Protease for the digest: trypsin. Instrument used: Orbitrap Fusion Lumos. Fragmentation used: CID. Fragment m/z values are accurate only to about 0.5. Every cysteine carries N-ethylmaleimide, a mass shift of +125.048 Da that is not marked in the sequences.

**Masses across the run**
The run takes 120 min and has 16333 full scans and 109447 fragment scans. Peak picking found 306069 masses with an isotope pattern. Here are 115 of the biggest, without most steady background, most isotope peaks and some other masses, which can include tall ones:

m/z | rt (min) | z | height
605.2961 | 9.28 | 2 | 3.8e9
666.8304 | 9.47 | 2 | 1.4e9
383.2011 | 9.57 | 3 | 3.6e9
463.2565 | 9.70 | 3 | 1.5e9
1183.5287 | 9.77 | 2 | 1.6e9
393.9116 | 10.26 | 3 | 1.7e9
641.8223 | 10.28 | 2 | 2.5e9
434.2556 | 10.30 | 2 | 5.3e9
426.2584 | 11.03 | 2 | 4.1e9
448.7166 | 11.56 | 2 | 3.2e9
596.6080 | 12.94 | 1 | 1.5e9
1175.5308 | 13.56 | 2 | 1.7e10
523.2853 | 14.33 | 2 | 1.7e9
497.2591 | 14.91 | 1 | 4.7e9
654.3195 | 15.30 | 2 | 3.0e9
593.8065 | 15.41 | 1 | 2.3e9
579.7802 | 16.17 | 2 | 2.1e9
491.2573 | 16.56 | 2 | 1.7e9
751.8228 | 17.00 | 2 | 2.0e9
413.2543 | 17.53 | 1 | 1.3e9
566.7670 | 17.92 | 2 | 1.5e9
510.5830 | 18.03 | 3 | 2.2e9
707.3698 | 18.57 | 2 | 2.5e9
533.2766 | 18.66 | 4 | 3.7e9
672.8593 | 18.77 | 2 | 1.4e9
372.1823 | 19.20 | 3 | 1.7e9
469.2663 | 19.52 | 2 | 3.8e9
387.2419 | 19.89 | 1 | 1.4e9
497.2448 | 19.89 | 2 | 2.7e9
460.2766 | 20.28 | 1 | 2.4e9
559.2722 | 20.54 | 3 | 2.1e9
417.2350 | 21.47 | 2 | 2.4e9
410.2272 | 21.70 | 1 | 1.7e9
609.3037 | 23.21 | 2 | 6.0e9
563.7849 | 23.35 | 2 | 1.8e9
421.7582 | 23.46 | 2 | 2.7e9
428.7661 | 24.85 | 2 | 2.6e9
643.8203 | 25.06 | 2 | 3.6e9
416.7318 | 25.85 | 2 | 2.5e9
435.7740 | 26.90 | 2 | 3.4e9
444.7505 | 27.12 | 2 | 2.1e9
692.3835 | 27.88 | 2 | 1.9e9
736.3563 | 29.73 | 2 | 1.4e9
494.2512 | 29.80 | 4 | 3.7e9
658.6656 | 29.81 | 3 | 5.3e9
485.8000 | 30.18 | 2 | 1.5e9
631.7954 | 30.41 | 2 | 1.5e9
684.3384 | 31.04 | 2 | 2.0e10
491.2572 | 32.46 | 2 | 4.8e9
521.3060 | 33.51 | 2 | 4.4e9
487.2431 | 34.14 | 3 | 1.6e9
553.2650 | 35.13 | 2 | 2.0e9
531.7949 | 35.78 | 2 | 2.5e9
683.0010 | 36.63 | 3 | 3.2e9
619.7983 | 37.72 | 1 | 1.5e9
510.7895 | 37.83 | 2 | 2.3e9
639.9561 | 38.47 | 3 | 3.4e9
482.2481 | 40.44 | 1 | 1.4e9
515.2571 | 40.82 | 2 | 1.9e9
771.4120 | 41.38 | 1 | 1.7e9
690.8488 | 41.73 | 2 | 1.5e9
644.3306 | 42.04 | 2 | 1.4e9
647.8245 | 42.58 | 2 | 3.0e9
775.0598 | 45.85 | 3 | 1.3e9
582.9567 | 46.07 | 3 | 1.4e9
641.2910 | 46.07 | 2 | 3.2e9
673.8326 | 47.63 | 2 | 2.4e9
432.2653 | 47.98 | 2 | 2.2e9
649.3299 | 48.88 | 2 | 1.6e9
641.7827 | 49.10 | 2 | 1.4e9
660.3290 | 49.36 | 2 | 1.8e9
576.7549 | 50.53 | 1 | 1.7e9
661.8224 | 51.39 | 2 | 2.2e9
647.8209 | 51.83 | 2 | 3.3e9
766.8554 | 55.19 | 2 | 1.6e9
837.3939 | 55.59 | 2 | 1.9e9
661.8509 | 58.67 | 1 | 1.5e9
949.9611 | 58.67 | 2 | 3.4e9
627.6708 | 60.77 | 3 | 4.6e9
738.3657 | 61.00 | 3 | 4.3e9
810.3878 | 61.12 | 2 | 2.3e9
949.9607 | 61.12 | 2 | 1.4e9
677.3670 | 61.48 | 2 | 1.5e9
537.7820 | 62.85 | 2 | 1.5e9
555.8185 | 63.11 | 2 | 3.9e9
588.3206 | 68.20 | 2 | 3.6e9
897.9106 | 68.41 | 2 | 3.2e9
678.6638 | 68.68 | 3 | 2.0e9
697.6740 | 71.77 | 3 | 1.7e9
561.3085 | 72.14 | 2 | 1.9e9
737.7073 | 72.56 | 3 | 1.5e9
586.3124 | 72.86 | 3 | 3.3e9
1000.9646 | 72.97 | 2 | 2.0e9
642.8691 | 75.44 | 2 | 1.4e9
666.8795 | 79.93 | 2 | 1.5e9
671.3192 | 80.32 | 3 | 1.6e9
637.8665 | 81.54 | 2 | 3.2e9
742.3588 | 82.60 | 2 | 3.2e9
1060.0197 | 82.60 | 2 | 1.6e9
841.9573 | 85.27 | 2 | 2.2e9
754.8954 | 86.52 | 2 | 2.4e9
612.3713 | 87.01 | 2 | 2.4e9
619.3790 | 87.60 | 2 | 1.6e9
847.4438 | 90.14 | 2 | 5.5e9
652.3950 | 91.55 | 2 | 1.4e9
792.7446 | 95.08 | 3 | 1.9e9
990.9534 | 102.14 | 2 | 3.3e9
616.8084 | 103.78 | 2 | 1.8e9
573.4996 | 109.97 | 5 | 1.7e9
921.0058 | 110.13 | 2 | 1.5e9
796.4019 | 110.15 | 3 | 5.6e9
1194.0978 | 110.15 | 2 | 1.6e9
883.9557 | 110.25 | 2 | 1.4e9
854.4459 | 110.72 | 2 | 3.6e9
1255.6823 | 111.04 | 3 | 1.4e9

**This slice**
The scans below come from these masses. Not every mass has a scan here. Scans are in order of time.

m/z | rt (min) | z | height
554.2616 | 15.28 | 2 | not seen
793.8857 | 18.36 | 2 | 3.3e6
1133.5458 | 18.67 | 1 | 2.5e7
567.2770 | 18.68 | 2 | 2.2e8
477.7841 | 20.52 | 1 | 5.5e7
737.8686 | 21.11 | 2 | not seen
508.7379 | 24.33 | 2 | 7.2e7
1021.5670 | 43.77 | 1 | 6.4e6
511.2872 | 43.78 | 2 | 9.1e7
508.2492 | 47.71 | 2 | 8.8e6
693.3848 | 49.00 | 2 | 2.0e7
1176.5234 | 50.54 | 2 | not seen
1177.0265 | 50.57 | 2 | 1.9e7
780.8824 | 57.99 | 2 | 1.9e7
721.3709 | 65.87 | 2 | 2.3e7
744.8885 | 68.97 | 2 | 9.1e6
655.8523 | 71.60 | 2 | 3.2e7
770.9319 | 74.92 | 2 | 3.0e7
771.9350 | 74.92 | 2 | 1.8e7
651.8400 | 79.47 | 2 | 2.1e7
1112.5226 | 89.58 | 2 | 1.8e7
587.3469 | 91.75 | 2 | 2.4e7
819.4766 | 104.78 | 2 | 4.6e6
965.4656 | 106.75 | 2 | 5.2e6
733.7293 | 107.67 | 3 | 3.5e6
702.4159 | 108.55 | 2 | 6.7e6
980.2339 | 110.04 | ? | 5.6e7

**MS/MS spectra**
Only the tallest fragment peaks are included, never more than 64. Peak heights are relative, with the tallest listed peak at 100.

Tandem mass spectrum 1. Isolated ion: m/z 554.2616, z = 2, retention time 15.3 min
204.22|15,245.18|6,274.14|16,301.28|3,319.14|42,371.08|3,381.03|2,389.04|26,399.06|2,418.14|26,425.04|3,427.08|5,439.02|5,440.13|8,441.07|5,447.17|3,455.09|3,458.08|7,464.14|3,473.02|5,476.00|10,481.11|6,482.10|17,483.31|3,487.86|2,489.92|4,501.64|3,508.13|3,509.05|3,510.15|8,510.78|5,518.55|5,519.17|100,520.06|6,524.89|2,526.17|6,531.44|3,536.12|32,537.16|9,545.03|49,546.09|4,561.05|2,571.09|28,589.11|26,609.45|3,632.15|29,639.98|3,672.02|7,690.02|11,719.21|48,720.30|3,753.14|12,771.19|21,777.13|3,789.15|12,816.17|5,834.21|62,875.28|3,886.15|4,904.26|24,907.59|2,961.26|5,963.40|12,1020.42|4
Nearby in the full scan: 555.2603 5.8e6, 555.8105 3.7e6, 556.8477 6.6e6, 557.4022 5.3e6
Explained peaks:
y2 204.22
b3 274.14
y3 319.14
b4-H2O 371.08
b4 389.04
y4 418.14
b5-H2O 458.08
b5 476.00
y9^2+ 482.10
y5 519.17
y5 iso1 520.06
p-H2O^2+ 545.03
b6-H2O 571.09
b6 589.11
y6 632.15
b7 690.02
y7 719.21
y7 iso1 720.30
b8-H2O 771.19
b8 789.15
y8 834.21
b9 904.26
b10 961.26
y9 963.40
y10 1020.42
Best candidate: SGEDSITVDGK
Match confidence: confident, 99%

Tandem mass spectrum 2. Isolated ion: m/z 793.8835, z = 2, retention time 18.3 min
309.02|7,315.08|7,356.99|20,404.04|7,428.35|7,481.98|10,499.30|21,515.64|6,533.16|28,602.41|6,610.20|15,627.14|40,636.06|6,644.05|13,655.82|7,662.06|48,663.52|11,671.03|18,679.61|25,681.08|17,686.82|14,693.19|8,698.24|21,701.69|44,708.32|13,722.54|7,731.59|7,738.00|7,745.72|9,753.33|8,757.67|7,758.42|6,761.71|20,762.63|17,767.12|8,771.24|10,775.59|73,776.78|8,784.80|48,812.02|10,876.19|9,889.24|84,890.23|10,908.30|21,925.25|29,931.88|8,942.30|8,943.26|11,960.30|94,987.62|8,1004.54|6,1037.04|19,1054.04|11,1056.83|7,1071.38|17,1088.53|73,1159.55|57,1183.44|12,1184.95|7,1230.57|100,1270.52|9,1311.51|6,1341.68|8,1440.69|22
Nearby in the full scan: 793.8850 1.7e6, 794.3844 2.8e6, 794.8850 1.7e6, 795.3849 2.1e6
Explained peaks:
y3 404.04
b4 428.35
b5-NH3 481.98
b5 499.30
y4 533.16
b6-NH3 610.20
b6 627.14
y5 662.06
b7 698.24
y12^2+ 701.69
y6 775.59
y6 iso1 776.78
p-H2O^2+ 784.80
y7 889.24
y7 iso1 890.23
b9-NH3 908.30
b9 925.25
y8-H2O 942.30
y8-NH3 943.26
y8 960.30
y9-NH3 1071.38
y9 1088.53
y10 1159.55
b11 1183.44
y11-H2O 1270.52
b12 1311.51
b13 1440.69
Best candidate: ALNEAQANIEEQEK
Match confidence: confident, 99%

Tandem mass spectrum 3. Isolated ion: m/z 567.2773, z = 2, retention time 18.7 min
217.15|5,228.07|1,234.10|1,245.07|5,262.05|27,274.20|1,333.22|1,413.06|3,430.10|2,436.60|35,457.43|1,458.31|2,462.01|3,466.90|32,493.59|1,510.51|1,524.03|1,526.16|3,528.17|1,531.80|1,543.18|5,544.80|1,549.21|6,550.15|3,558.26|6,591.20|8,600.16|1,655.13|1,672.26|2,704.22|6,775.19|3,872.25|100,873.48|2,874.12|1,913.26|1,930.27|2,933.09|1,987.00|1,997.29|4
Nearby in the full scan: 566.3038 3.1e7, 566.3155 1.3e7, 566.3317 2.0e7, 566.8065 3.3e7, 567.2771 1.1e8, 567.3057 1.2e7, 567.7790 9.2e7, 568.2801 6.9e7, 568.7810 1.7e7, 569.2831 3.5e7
Explained peaks:
b2-NH3 245.07
b2 262.05
b4-NH3 413.06
b4 430.10
y8^2+ 436.60
y4 462.01
b5-NH3 526.16
b5 543.18
p-H2O^2+ 558.26
y5 591.20
b6 672.26
y6 704.22
y7 775.19
y8 872.25
b8 930.27
Best candidate: FNPALEEEGK
Match confidence: confident, 99%

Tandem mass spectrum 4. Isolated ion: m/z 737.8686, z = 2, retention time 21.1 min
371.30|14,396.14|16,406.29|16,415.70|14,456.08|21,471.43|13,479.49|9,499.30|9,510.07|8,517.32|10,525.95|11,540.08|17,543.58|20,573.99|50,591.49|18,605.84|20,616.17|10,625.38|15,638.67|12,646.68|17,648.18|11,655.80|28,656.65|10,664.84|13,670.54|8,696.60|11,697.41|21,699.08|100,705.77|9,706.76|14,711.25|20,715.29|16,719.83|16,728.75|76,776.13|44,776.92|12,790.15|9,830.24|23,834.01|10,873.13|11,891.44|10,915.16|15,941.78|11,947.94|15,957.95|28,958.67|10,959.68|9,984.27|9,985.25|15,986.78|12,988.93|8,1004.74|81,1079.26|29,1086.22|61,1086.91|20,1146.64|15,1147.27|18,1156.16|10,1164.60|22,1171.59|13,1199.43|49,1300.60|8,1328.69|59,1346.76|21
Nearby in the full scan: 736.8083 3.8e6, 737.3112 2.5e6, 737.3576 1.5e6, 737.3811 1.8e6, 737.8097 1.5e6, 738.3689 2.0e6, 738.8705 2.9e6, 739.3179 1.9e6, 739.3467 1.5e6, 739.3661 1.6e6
Explained peaks:
b4 456.08
y8^2+ 510.07
y4 517.32
b6 699.08
p-H2O^2+ 728.75
y6 776.13
b7 830.24
y7 891.44
b9 1086.22
b10 1199.43
b11 1328.69
Best candidate: RGLEQDMQQIEK
Match confidence: confident, 99%

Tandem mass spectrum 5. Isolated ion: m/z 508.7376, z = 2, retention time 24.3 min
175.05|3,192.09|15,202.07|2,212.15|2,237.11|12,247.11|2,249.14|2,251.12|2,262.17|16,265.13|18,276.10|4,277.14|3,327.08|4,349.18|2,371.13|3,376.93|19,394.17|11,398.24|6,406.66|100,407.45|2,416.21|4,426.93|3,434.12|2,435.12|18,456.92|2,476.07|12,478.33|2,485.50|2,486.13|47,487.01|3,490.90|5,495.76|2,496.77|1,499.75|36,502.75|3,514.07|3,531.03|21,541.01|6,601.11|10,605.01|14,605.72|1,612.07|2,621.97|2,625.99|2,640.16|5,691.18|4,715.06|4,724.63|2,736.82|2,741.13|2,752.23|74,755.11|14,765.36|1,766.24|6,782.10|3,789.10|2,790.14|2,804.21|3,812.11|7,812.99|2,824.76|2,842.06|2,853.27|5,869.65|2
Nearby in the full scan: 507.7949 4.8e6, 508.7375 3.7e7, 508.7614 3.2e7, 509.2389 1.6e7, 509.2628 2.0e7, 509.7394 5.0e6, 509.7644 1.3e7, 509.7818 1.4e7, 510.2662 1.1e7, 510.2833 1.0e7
Explained peaks:
y1 175.05
a2 237.11
b2-H2O 247.11
y2 262.17
b2 265.13
y3 376.93
b3-H2O 394.17
y4 476.07
p-H2O^2+ 499.75
b4 541.01
y5 605.01
b5 640.16
y6 752.23
b6 755.11
y7 853.27
Best candidate: YTFEVDSR
Match confidence: confident, 99%

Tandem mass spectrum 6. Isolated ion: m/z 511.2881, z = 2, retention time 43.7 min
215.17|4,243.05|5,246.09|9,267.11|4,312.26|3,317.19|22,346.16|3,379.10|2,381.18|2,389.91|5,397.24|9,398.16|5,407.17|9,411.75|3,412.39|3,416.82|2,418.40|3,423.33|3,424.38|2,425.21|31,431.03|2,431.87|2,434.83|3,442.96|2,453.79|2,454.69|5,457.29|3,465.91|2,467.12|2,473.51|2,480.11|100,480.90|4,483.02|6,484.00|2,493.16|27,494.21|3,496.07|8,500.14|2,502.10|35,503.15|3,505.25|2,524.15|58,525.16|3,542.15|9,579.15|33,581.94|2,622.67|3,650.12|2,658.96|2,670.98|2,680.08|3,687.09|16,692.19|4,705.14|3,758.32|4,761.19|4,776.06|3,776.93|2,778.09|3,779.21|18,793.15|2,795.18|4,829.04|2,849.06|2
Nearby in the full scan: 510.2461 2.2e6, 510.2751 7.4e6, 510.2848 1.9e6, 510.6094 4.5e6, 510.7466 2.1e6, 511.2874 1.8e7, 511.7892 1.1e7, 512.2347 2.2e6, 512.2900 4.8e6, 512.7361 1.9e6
Explained peaks:
b2 243.05
y2 246.09
y3 317.19
b4-H2O 425.21
b4 442.96
y4 480.11
p-H2O^2+ 502.10
b5-H2O 524.15
b5-H2O iso1 525.16
b5 542.15
y5 579.15
b6-H2O 687.09
y6 692.19
b6 705.14
b7-H2O 758.32
y7-H2O 761.19
y7 779.21
Best candidate: ELSLVYAAR
Match confidence: confident, 99%

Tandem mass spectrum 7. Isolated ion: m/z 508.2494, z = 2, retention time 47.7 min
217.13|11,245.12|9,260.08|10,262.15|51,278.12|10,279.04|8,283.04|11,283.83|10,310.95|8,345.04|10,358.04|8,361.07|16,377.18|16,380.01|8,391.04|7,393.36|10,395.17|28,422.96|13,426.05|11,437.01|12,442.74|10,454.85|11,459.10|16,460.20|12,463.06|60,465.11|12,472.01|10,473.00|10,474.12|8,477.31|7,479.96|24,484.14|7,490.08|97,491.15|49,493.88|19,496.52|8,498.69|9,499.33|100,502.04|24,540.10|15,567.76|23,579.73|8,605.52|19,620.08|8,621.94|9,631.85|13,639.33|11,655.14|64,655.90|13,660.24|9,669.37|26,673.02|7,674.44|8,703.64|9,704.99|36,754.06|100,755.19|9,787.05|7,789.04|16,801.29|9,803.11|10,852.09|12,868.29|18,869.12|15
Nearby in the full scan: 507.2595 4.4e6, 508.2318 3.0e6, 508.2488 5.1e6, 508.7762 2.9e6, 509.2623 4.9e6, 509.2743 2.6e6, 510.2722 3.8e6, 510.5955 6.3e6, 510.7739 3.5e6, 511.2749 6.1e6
Explained peaks:
y2-H2O 260.08
b2 262.15
y2 278.12
b3 361.07
y3 377.18
b4-NH3 459.10
p-H2O^2+ 499.33
y4 540.10
b5 639.33
y5 655.14
y6 754.06
y6 iso1 755.19
y7 868.29
Best candidate: FNVDYVMK
Match confidence: confident, 99%

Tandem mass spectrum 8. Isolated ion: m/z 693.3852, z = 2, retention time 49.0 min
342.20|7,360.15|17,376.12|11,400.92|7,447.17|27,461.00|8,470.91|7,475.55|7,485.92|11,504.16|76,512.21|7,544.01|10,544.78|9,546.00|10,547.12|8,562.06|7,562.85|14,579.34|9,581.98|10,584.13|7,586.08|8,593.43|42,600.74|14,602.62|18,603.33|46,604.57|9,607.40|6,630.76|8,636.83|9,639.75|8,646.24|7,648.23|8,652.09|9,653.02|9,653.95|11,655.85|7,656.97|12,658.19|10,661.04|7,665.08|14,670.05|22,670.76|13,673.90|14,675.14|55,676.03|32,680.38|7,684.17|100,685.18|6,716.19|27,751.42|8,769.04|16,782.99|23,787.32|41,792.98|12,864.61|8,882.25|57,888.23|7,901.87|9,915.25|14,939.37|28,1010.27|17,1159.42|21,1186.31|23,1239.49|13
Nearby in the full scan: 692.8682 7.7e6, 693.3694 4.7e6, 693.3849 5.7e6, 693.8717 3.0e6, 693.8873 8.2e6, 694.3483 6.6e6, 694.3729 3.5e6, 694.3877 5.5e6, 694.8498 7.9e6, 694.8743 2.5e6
Explained peaks:
b3 342.20
y3 376.12
y4 447.17
b4 470.91
y5 504.16
b5-NH3 581.98
y6-NH3 586.08
y6 603.33
y12^2+ 636.83
b6-H2O 652.09
b6-NH3 653.02
b6 670.05
p-H2O^2+ 684.17
y7 716.19
y8 787.32
b8 882.25
y9 915.25
b9 939.37
b10 1010.27
y11 1159.42
b12 1239.49
Best candidate: ILDEQAIVGATQK
Match confidence: confident, 99%

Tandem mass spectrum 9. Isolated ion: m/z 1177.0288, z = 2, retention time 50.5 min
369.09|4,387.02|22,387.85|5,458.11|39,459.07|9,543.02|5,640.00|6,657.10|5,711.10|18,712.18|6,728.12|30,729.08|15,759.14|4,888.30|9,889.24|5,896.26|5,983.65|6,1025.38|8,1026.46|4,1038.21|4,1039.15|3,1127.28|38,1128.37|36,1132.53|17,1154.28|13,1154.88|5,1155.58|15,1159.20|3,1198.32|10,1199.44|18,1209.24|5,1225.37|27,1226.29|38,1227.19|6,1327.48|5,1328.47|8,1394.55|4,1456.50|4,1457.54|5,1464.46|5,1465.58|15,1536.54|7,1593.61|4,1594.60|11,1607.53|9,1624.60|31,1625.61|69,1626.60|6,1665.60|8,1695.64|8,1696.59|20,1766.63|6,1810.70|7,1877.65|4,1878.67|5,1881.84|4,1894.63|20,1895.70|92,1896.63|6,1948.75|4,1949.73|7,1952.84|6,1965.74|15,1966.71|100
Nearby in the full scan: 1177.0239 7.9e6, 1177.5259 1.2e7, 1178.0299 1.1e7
Explained peaks:
y4-H2O 369.09
y4 387.02
y4 iso1 387.85
y5 458.11
y5 iso1 459.07
b6 543.02
b7-H2O 640.00
b8-H2O 711.10
y8 759.14
y9 888.30
y9 iso1 889.24
y12 1127.28
b12 1155.58
y13 1198.32
b13-NH3 1209.24
b13 1226.29
b13 iso1 1227.19
y14 1327.48
b15 1394.55
y15 1456.50
b16 1465.58
b17 1594.60
y17 1624.60
b18 1665.60
y18 1695.64
b19 1766.63
y19 1810.70
b20-H2O 1877.65
y20 1881.84
b20 1895.70
b20 iso1 1896.63
b21-H2O 1948.75
b21-NH3 1949.73
y21 1952.84
b21 1966.71
Best candidate: AEAEAAN[+0.9840]APAEEAPAAEATEAPAEA
Match confidence: fairly confident, 90%

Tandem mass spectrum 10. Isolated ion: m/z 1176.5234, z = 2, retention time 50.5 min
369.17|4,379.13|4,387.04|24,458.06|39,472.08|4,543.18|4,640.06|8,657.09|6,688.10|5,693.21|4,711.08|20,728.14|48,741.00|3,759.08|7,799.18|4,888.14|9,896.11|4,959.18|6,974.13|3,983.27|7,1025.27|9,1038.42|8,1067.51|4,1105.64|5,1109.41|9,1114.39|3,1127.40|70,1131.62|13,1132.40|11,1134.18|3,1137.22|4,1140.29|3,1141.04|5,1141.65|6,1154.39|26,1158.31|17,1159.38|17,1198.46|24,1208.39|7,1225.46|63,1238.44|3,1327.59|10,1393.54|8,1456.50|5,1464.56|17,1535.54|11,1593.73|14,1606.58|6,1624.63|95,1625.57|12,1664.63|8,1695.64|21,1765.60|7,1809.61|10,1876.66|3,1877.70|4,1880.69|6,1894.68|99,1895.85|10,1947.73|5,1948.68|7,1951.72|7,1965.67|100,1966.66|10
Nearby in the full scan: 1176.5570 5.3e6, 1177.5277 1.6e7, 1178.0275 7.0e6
Compared with scan 9, this peptide measures about 1.01 Da lighter. Recurring here: scan 9's y5, y9, y12, y13, y14, y15, y17 and y18.
Explained peaks:
y4-H2O 369.17
y4 387.04
y5 458.06
b5 472.08
b6 543.18
b7-NH3 640.06
b7 657.09
y7 688.10
b8-NH3 711.08
b8 728.14
y9 888.14
y10 959.18
b11 1025.27
y12-H2O 1109.41
y12 1127.40
b12-NH3 1137.22
b12 1154.39
y13 1198.46
b13-NH3 1208.39
b13 1225.46
y14 1327.59
b15 1393.54
y15 1456.50
b16 1464.56
b17 1593.73
y17-H2O 1606.58
y17 1624.63
y17 iso1 1625.57
b18 1664.63
y18 1695.64
b19 1765.60
y19 1809.61
b20-H2O 1876.66
b20-NH3 1877.70
y20 1880.69
b20 1894.68
b20 iso1 1895.85
b21-H2O 1947.73
y21 1951.72
b21 1965.67
b21 iso1 1966.66
Best candidate: AEAEAANAPAEEAPAAEATEAPAEA
Match confidence: confident, 99%

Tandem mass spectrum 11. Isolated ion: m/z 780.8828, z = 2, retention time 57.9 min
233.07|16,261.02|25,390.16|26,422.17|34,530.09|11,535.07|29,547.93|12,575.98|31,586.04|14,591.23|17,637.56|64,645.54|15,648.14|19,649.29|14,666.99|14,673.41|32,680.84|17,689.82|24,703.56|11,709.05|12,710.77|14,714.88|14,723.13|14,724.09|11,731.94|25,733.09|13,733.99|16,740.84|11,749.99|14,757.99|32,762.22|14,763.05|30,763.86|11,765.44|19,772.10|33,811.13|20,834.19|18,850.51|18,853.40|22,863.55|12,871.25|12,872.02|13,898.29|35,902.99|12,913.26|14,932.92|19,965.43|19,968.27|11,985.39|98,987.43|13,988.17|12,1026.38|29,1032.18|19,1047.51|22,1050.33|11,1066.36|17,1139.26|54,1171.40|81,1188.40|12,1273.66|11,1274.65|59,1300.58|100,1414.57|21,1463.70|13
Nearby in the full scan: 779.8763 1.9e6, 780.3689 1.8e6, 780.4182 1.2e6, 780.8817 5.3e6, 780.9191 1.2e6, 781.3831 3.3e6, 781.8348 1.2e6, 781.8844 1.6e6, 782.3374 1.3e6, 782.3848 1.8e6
Explained peaks:
a2 233.07
b2 261.02
b3 390.16
y3 422.17
y4 535.07
a5 547.93
b5 575.98
y5 648.14
b7 749.99
p-H2O^2+ 772.10
y6 811.13
y7 898.29
b8 913.26
y8-NH3 968.27
y8 985.39
b9 1026.38
b10 1139.26
y10 1171.40
y11 1300.58
b12 1414.57
y12 1463.70
Best candidate: PYEGESSYIIFQK
Match confidence: confident, 99%

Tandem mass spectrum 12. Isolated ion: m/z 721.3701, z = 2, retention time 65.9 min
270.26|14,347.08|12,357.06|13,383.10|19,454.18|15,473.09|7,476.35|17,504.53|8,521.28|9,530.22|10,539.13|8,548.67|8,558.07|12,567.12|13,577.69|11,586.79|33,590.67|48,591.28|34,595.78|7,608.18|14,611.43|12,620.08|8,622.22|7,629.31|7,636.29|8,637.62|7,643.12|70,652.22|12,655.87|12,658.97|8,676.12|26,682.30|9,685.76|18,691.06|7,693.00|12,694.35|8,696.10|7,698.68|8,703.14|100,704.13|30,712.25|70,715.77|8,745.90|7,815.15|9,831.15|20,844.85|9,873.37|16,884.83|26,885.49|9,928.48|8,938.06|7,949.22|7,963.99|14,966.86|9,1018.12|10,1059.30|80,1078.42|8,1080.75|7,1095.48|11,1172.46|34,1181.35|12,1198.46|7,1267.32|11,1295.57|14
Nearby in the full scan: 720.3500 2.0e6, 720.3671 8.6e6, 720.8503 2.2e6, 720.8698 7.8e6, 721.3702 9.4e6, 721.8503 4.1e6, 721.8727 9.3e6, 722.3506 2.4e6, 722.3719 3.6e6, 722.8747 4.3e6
Explained peaks:
b3 270.26
y3 347.08
b4 383.10
y4 476.35
y8^2+ 530.22
y9^2+ 586.79
b5 611.43
y10^2+ 643.12
y11^2+ 693.00
y6 703.14
y6 iso1 704.13
p-H2O^2+ 712.25
y7 831.15
b8-NH3 949.22
y8 1059.30
b9-NH3 1078.42
b9 1095.48
y9 1172.46
b11 1295.57
Best candidate: GVLICQNLEEAK
Match confidence: confident, 99%

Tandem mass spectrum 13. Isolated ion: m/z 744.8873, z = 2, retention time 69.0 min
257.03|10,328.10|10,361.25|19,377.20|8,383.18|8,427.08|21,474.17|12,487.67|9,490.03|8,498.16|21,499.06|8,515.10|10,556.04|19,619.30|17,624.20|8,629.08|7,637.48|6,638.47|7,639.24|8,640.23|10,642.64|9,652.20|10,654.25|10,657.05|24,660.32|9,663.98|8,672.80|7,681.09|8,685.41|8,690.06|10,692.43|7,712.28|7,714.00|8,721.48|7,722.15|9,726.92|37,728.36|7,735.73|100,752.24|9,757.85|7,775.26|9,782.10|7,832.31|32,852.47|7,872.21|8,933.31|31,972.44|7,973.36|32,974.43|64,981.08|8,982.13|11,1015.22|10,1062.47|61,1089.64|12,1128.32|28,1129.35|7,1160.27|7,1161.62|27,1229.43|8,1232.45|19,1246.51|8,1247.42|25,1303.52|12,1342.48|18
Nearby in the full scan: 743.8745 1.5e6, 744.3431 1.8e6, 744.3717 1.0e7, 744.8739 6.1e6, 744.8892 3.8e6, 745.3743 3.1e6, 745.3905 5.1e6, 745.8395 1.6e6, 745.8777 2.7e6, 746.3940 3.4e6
Explained peaks:
b3 257.03
b4 328.10
y3 361.25
b5 427.08
y4 474.17
b6 556.04
a7 629.08
b7-H2O 639.24
b7-NH3 640.23
y12^2+ 652.20
b7 657.05
y5 660.32
b8 714.00
p-H2O^2+ 735.73
y6 775.26
y7 832.31
y8 933.31
b10 1015.22
y9 1062.47
b11 1128.32
b11 iso1 1129.35
y10 1161.62
b12 1229.43
y11 1232.45
y12 1303.52
b13 1342.48
Best candidate: NAAAVETGDWITIK
Match confidence: confident, 99%

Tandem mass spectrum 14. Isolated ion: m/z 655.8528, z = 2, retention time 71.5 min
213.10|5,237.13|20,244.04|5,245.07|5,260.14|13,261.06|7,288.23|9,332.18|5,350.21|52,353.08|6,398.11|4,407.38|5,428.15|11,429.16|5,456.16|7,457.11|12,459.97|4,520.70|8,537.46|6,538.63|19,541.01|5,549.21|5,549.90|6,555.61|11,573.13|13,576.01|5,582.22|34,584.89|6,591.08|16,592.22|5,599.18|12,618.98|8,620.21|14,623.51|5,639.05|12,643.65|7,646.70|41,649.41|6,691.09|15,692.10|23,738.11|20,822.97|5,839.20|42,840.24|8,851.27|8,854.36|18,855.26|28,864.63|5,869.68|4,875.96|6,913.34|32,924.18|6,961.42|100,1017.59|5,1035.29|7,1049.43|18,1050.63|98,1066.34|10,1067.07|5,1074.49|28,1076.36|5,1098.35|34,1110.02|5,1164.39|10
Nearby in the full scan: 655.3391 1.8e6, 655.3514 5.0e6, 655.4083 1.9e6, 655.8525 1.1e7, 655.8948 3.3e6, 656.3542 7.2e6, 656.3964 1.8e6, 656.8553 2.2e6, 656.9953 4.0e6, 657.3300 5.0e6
Explained peaks:
b2 245.07
y2 260.14
b5 459.97
b6 573.13
y11^2+ 582.22
y5 639.05
p-H2O^2+ 646.70
y6 738.11
y7 851.27
y10-NH3 1049.43
y10 1066.34
b11 1164.39
Best candidate: FPGGTIVTYDLK
Match confidence: confident, 99%

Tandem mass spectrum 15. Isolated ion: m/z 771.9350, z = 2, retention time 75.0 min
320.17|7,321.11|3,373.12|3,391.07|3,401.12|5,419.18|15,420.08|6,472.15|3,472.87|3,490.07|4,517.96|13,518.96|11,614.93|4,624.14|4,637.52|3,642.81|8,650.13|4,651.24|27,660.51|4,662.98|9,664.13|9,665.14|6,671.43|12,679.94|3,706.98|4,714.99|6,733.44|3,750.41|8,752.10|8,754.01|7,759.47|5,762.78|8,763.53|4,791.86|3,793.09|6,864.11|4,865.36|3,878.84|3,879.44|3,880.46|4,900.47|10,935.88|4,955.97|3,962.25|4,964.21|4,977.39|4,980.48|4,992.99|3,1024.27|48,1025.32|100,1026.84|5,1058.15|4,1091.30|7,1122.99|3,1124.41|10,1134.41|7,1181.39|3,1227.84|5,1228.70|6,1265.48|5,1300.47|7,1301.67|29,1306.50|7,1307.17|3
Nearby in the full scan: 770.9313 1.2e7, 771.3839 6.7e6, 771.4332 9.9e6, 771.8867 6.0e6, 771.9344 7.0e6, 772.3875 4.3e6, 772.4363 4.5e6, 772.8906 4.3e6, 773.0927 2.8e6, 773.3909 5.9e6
Explained peaks: nothing assigned
Best candidate: not identified

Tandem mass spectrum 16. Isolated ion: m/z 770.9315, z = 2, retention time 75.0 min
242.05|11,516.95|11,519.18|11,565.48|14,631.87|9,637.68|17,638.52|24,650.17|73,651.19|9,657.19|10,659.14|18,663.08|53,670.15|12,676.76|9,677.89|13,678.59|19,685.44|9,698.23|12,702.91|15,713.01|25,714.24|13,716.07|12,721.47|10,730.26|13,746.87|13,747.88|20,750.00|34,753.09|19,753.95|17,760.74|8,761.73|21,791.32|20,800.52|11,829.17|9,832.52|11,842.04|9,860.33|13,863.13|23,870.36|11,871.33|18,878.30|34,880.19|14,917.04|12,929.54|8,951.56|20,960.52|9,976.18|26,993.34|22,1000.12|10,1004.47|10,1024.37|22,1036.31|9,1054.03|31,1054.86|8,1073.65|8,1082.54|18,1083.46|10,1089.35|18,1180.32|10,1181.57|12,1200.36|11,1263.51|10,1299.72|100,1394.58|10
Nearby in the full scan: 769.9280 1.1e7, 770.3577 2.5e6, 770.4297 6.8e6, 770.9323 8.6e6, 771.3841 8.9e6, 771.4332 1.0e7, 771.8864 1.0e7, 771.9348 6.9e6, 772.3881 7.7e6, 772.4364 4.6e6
Explained peaks:
b2 242.05
y4 519.18
y12^2+ 650.17
y6 663.08
y7 750.00
p-H2O^2+ 761.73
b7 791.32
b8-H2O 860.33
y8 863.13
b8 878.30
y9 976.18
b10-H2O 1004.47
y10 1089.35
y12 1299.72
b13 1394.58
Best candidate: LQPIILLSGSNEEK
Match confidence: confident, 99%

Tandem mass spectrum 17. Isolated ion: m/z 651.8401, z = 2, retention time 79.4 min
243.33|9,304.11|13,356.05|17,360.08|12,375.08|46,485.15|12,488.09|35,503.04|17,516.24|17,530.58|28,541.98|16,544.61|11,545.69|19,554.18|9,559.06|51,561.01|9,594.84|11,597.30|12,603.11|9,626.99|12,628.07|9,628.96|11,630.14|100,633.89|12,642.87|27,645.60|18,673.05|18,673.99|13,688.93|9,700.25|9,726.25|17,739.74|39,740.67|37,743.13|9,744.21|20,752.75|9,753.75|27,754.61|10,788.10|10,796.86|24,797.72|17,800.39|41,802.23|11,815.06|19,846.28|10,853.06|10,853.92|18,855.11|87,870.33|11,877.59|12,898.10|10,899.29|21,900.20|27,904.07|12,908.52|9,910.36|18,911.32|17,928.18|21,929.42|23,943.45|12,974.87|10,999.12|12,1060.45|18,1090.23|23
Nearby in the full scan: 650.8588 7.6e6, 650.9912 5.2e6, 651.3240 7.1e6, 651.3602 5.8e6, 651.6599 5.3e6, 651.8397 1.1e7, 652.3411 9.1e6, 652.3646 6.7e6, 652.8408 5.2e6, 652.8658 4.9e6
Explained peaks:
y2 304.11
b3-H2O 356.05
y3 375.08
b4-H2O 485.15
y4 488.09
b4 503.04
y10^2+ 530.58
y5 559.06
y6 630.14
p-H2O^2+ 642.87
b6 673.05
b7-H2O or y7-NH3 726.25
y7 743.13
b7 744.21
y8 800.39
b8 815.06
b9-H2O 910.36
b9 928.18
y9 929.42
y10 1060.45
Best candidate: ELMEGIAALAER
Match confidence: confident, 99%

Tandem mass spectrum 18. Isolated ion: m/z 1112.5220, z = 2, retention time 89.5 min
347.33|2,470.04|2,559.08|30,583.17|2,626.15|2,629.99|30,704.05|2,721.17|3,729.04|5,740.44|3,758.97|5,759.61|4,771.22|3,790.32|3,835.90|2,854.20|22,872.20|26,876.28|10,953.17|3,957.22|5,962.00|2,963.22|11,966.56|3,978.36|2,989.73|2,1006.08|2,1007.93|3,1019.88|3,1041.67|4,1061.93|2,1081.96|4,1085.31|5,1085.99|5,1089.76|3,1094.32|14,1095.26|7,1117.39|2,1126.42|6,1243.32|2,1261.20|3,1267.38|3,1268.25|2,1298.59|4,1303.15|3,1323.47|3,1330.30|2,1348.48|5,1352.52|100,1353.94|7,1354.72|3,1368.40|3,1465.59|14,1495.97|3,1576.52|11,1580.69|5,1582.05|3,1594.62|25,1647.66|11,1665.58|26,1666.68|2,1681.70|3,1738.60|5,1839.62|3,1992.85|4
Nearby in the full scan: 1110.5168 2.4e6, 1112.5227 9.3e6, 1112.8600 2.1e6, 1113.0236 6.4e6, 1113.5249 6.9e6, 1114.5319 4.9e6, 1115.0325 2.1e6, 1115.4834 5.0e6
Explained peaks:
y5 559.08
b7-H2O 626.15
y6 629.99
y7 729.04
b9-H2O 854.20
b9 872.20
y8 876.28
y9 963.22
y10 1126.42
b12-H2O 1243.32
b13 1348.48
y12 1352.52
y13 1465.59
b15-H2O 1576.52
y14 1580.69
b15 1594.62
b16-H2O 1647.66
b16 1665.58
b16 iso1 1666.68
y15 1681.70
y16 1738.60
y17 1839.62
b19 1992.85
Best candidate: AAELTGTDIPEYSFVAPDDGR
Match confidence: confident, 99%

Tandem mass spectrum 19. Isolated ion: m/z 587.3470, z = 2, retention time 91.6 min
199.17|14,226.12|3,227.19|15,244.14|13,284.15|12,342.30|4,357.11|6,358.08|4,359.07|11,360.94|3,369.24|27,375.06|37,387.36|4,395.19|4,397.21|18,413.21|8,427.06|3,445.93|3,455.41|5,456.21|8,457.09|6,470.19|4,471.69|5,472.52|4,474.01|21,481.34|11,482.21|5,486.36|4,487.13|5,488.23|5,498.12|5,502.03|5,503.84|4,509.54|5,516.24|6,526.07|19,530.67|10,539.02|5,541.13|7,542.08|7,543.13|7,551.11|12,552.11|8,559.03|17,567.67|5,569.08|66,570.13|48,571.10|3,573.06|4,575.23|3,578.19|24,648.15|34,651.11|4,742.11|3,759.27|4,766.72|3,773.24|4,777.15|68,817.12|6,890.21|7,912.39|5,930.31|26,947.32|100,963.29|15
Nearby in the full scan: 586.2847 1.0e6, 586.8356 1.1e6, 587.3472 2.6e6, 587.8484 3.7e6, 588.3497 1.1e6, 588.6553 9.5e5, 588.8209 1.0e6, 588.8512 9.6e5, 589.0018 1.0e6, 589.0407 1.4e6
Explained peaks:
a2 199.17
b2 227.19
y2 244.14
b3 284.15
y3 357.11
a4 369.24
b4 397.21
y9^2+ 474.01
y4-NH3 487.13
b5 526.07
y10^2+ 530.67
y5-H2O 573.06
p-H2O^2+ 578.19
y6 648.15
y7-H2O 759.27
y7 777.15
b8 817.12
y8 890.21
b9-H2O 912.39
b9 930.31
y9 947.32
Best candidate: LLGIEGSFLPK
Match confidence: confident, 99%

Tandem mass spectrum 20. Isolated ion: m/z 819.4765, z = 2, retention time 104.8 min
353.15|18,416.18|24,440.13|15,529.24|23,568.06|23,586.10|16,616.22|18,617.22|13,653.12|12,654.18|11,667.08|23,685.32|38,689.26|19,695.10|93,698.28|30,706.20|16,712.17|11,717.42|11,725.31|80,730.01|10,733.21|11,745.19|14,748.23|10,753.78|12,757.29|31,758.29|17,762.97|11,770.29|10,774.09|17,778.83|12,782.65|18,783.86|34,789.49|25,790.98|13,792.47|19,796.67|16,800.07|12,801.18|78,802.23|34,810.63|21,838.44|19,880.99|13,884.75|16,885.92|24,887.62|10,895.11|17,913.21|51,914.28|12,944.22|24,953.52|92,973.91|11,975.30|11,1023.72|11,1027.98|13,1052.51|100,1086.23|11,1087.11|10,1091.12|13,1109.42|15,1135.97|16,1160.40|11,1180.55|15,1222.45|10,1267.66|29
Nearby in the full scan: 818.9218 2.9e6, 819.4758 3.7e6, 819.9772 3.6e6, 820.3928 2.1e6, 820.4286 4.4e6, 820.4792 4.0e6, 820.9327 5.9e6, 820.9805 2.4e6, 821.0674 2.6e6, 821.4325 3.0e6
Explained peaks:
b3-H2O 353.15
y4 416.18
b4-H2O 440.13
y5 529.24
b5-H2O 568.06
b5 586.10
b6 685.32
y13^2+ 698.28
y7 725.31
p-H2O^2+ 810.63
y8 838.44
b8 913.21
b8 iso1 914.28
y9 953.52
y10 1052.51
b10 1109.42
y11 1180.55
b11 1222.45
y12 1267.66
Best candidate: EIQSQVDLPVIGIVK
Match confidence: confident, 99%

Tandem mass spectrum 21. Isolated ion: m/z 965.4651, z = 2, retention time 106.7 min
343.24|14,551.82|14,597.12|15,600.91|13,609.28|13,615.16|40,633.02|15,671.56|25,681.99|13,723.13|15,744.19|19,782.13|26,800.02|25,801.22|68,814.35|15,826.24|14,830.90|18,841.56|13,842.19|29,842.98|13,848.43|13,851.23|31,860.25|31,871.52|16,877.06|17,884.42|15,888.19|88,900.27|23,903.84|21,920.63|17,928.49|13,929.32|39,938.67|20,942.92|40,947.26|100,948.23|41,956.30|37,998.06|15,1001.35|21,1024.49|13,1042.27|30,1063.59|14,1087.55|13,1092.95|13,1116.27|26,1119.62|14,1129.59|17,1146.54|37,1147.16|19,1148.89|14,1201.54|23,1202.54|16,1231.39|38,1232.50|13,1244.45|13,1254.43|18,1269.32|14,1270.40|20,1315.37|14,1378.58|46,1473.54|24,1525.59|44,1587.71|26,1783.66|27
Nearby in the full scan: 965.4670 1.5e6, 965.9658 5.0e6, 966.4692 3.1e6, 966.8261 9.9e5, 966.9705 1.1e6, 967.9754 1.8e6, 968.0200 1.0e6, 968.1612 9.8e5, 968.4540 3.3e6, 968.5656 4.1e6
Explained peaks:
y3 343.24
y6-H2O 597.12
y6 615.16
y7 744.19
y8 801.22
b7 814.35
y16^2+ 848.43
y9 888.19
b8 929.32
p-H2O^2+ 956.30
y10 1001.35
b9 1042.27
y11 1116.27
b10 1129.59
y12 1231.39
y12 iso1 1232.50
b12 1315.37
y13 1378.58
b14 1473.54
y14 1525.59
b15 1587.71
b17 1783.66
Best candidate: SFAVFFDDISGEGTNPVK
Match confidence: confident, 99%

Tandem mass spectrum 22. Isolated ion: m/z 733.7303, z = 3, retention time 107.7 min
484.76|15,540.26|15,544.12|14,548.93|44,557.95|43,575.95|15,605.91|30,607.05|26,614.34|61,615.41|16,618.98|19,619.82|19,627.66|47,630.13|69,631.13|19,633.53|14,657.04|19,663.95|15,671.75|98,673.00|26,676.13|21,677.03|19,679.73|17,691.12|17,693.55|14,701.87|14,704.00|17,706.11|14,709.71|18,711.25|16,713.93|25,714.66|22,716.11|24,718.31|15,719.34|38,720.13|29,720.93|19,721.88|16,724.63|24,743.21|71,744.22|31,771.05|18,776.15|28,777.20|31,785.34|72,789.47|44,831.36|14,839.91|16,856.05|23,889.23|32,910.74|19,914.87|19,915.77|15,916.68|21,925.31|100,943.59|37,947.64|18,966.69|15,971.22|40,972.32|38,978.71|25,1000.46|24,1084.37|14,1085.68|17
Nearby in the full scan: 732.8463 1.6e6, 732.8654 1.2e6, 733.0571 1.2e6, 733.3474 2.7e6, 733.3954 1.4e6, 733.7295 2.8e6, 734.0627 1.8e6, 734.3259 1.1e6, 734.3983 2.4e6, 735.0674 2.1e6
Explained peaks:
b5 544.12
b10^2+ 557.95
b11^2+ 614.34
y4 630.13
y4 iso1 631.13
b12^2+ 671.75
y5 743.21
y5 iso1 744.22
b14^2+ 785.34
y7 971.22
y8 1084.37
Best candidate: LPHPVLNNTQLDILCNIR selected as M+1
Match confidence: confident, 99%

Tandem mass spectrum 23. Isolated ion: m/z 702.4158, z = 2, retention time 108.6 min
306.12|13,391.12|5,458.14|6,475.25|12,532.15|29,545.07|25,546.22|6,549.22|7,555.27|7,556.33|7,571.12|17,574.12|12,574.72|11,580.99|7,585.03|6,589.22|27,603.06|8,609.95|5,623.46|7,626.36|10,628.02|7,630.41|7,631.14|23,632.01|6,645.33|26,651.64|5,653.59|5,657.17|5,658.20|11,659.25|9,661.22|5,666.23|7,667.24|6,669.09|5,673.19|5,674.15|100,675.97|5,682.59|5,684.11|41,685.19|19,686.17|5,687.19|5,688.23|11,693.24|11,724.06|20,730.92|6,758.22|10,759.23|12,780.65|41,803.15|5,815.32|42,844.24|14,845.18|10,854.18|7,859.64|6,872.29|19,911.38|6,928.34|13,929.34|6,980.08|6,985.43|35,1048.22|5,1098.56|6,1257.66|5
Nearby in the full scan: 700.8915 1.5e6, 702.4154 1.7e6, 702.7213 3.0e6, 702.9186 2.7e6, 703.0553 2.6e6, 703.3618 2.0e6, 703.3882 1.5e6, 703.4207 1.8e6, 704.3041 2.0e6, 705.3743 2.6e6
Explained peaks:
b3 306.12
a4 391.12
y5 475.25
y6 532.15
b6-H2O 571.12
b6 589.22
y13^2+ 623.46
y7 645.33
p-H2O^2+ 693.24
y8 758.22
b8 759.23
y9 815.32
b9 872.29
y10 928.34
y11 985.43
y12 1098.56
b14 1257.66
Best candidate: TGFIGLGLIGGSIAK
Match confidence: confident, 99%

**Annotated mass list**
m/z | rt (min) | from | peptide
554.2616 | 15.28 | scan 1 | SGEDSITVDGK
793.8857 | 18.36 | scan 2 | ALNEAQANIEEQEK
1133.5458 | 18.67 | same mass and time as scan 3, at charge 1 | FNPALEEEGK
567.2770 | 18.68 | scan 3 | FNPALEEEGK
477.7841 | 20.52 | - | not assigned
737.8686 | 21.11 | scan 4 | RGLEQDMQQIEK
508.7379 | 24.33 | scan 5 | YTFEVDSR
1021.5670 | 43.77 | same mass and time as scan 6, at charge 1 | ELSLVYAAR
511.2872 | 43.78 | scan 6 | ELSLVYAAR
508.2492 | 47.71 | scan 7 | FNVDYVMK
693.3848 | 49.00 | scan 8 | ILDEQAIVGATQK
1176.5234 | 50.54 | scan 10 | AEAEAANAPAEEAPAAEATEAPAEA
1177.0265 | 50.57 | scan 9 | AEAEAAN[+0.9840]APAEEAPAAEATEAPAEA
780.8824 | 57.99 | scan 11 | PYEGESSYIIFQK
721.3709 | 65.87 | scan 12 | GVLICQNLEEAK
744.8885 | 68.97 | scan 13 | NAAAVETGDWITIK
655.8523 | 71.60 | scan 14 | FPGGTIVTYDLK
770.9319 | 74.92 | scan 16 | LQPIILLSGSNEEK
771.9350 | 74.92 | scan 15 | not assigned
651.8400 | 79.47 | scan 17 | ELMEGIAALAER
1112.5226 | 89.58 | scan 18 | AAELTGTDIPEYSFVAPDDGR
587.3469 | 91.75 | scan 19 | LLGIEGSFLPK
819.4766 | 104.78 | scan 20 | EIQSQVDLPVIGIVK
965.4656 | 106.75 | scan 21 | SFAVFFDDISGEGTNPVK
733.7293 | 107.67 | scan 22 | LPHPVLNNTQLDILCNIR selected as M+1
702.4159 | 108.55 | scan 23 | TGFIGLGLIGGSIAK
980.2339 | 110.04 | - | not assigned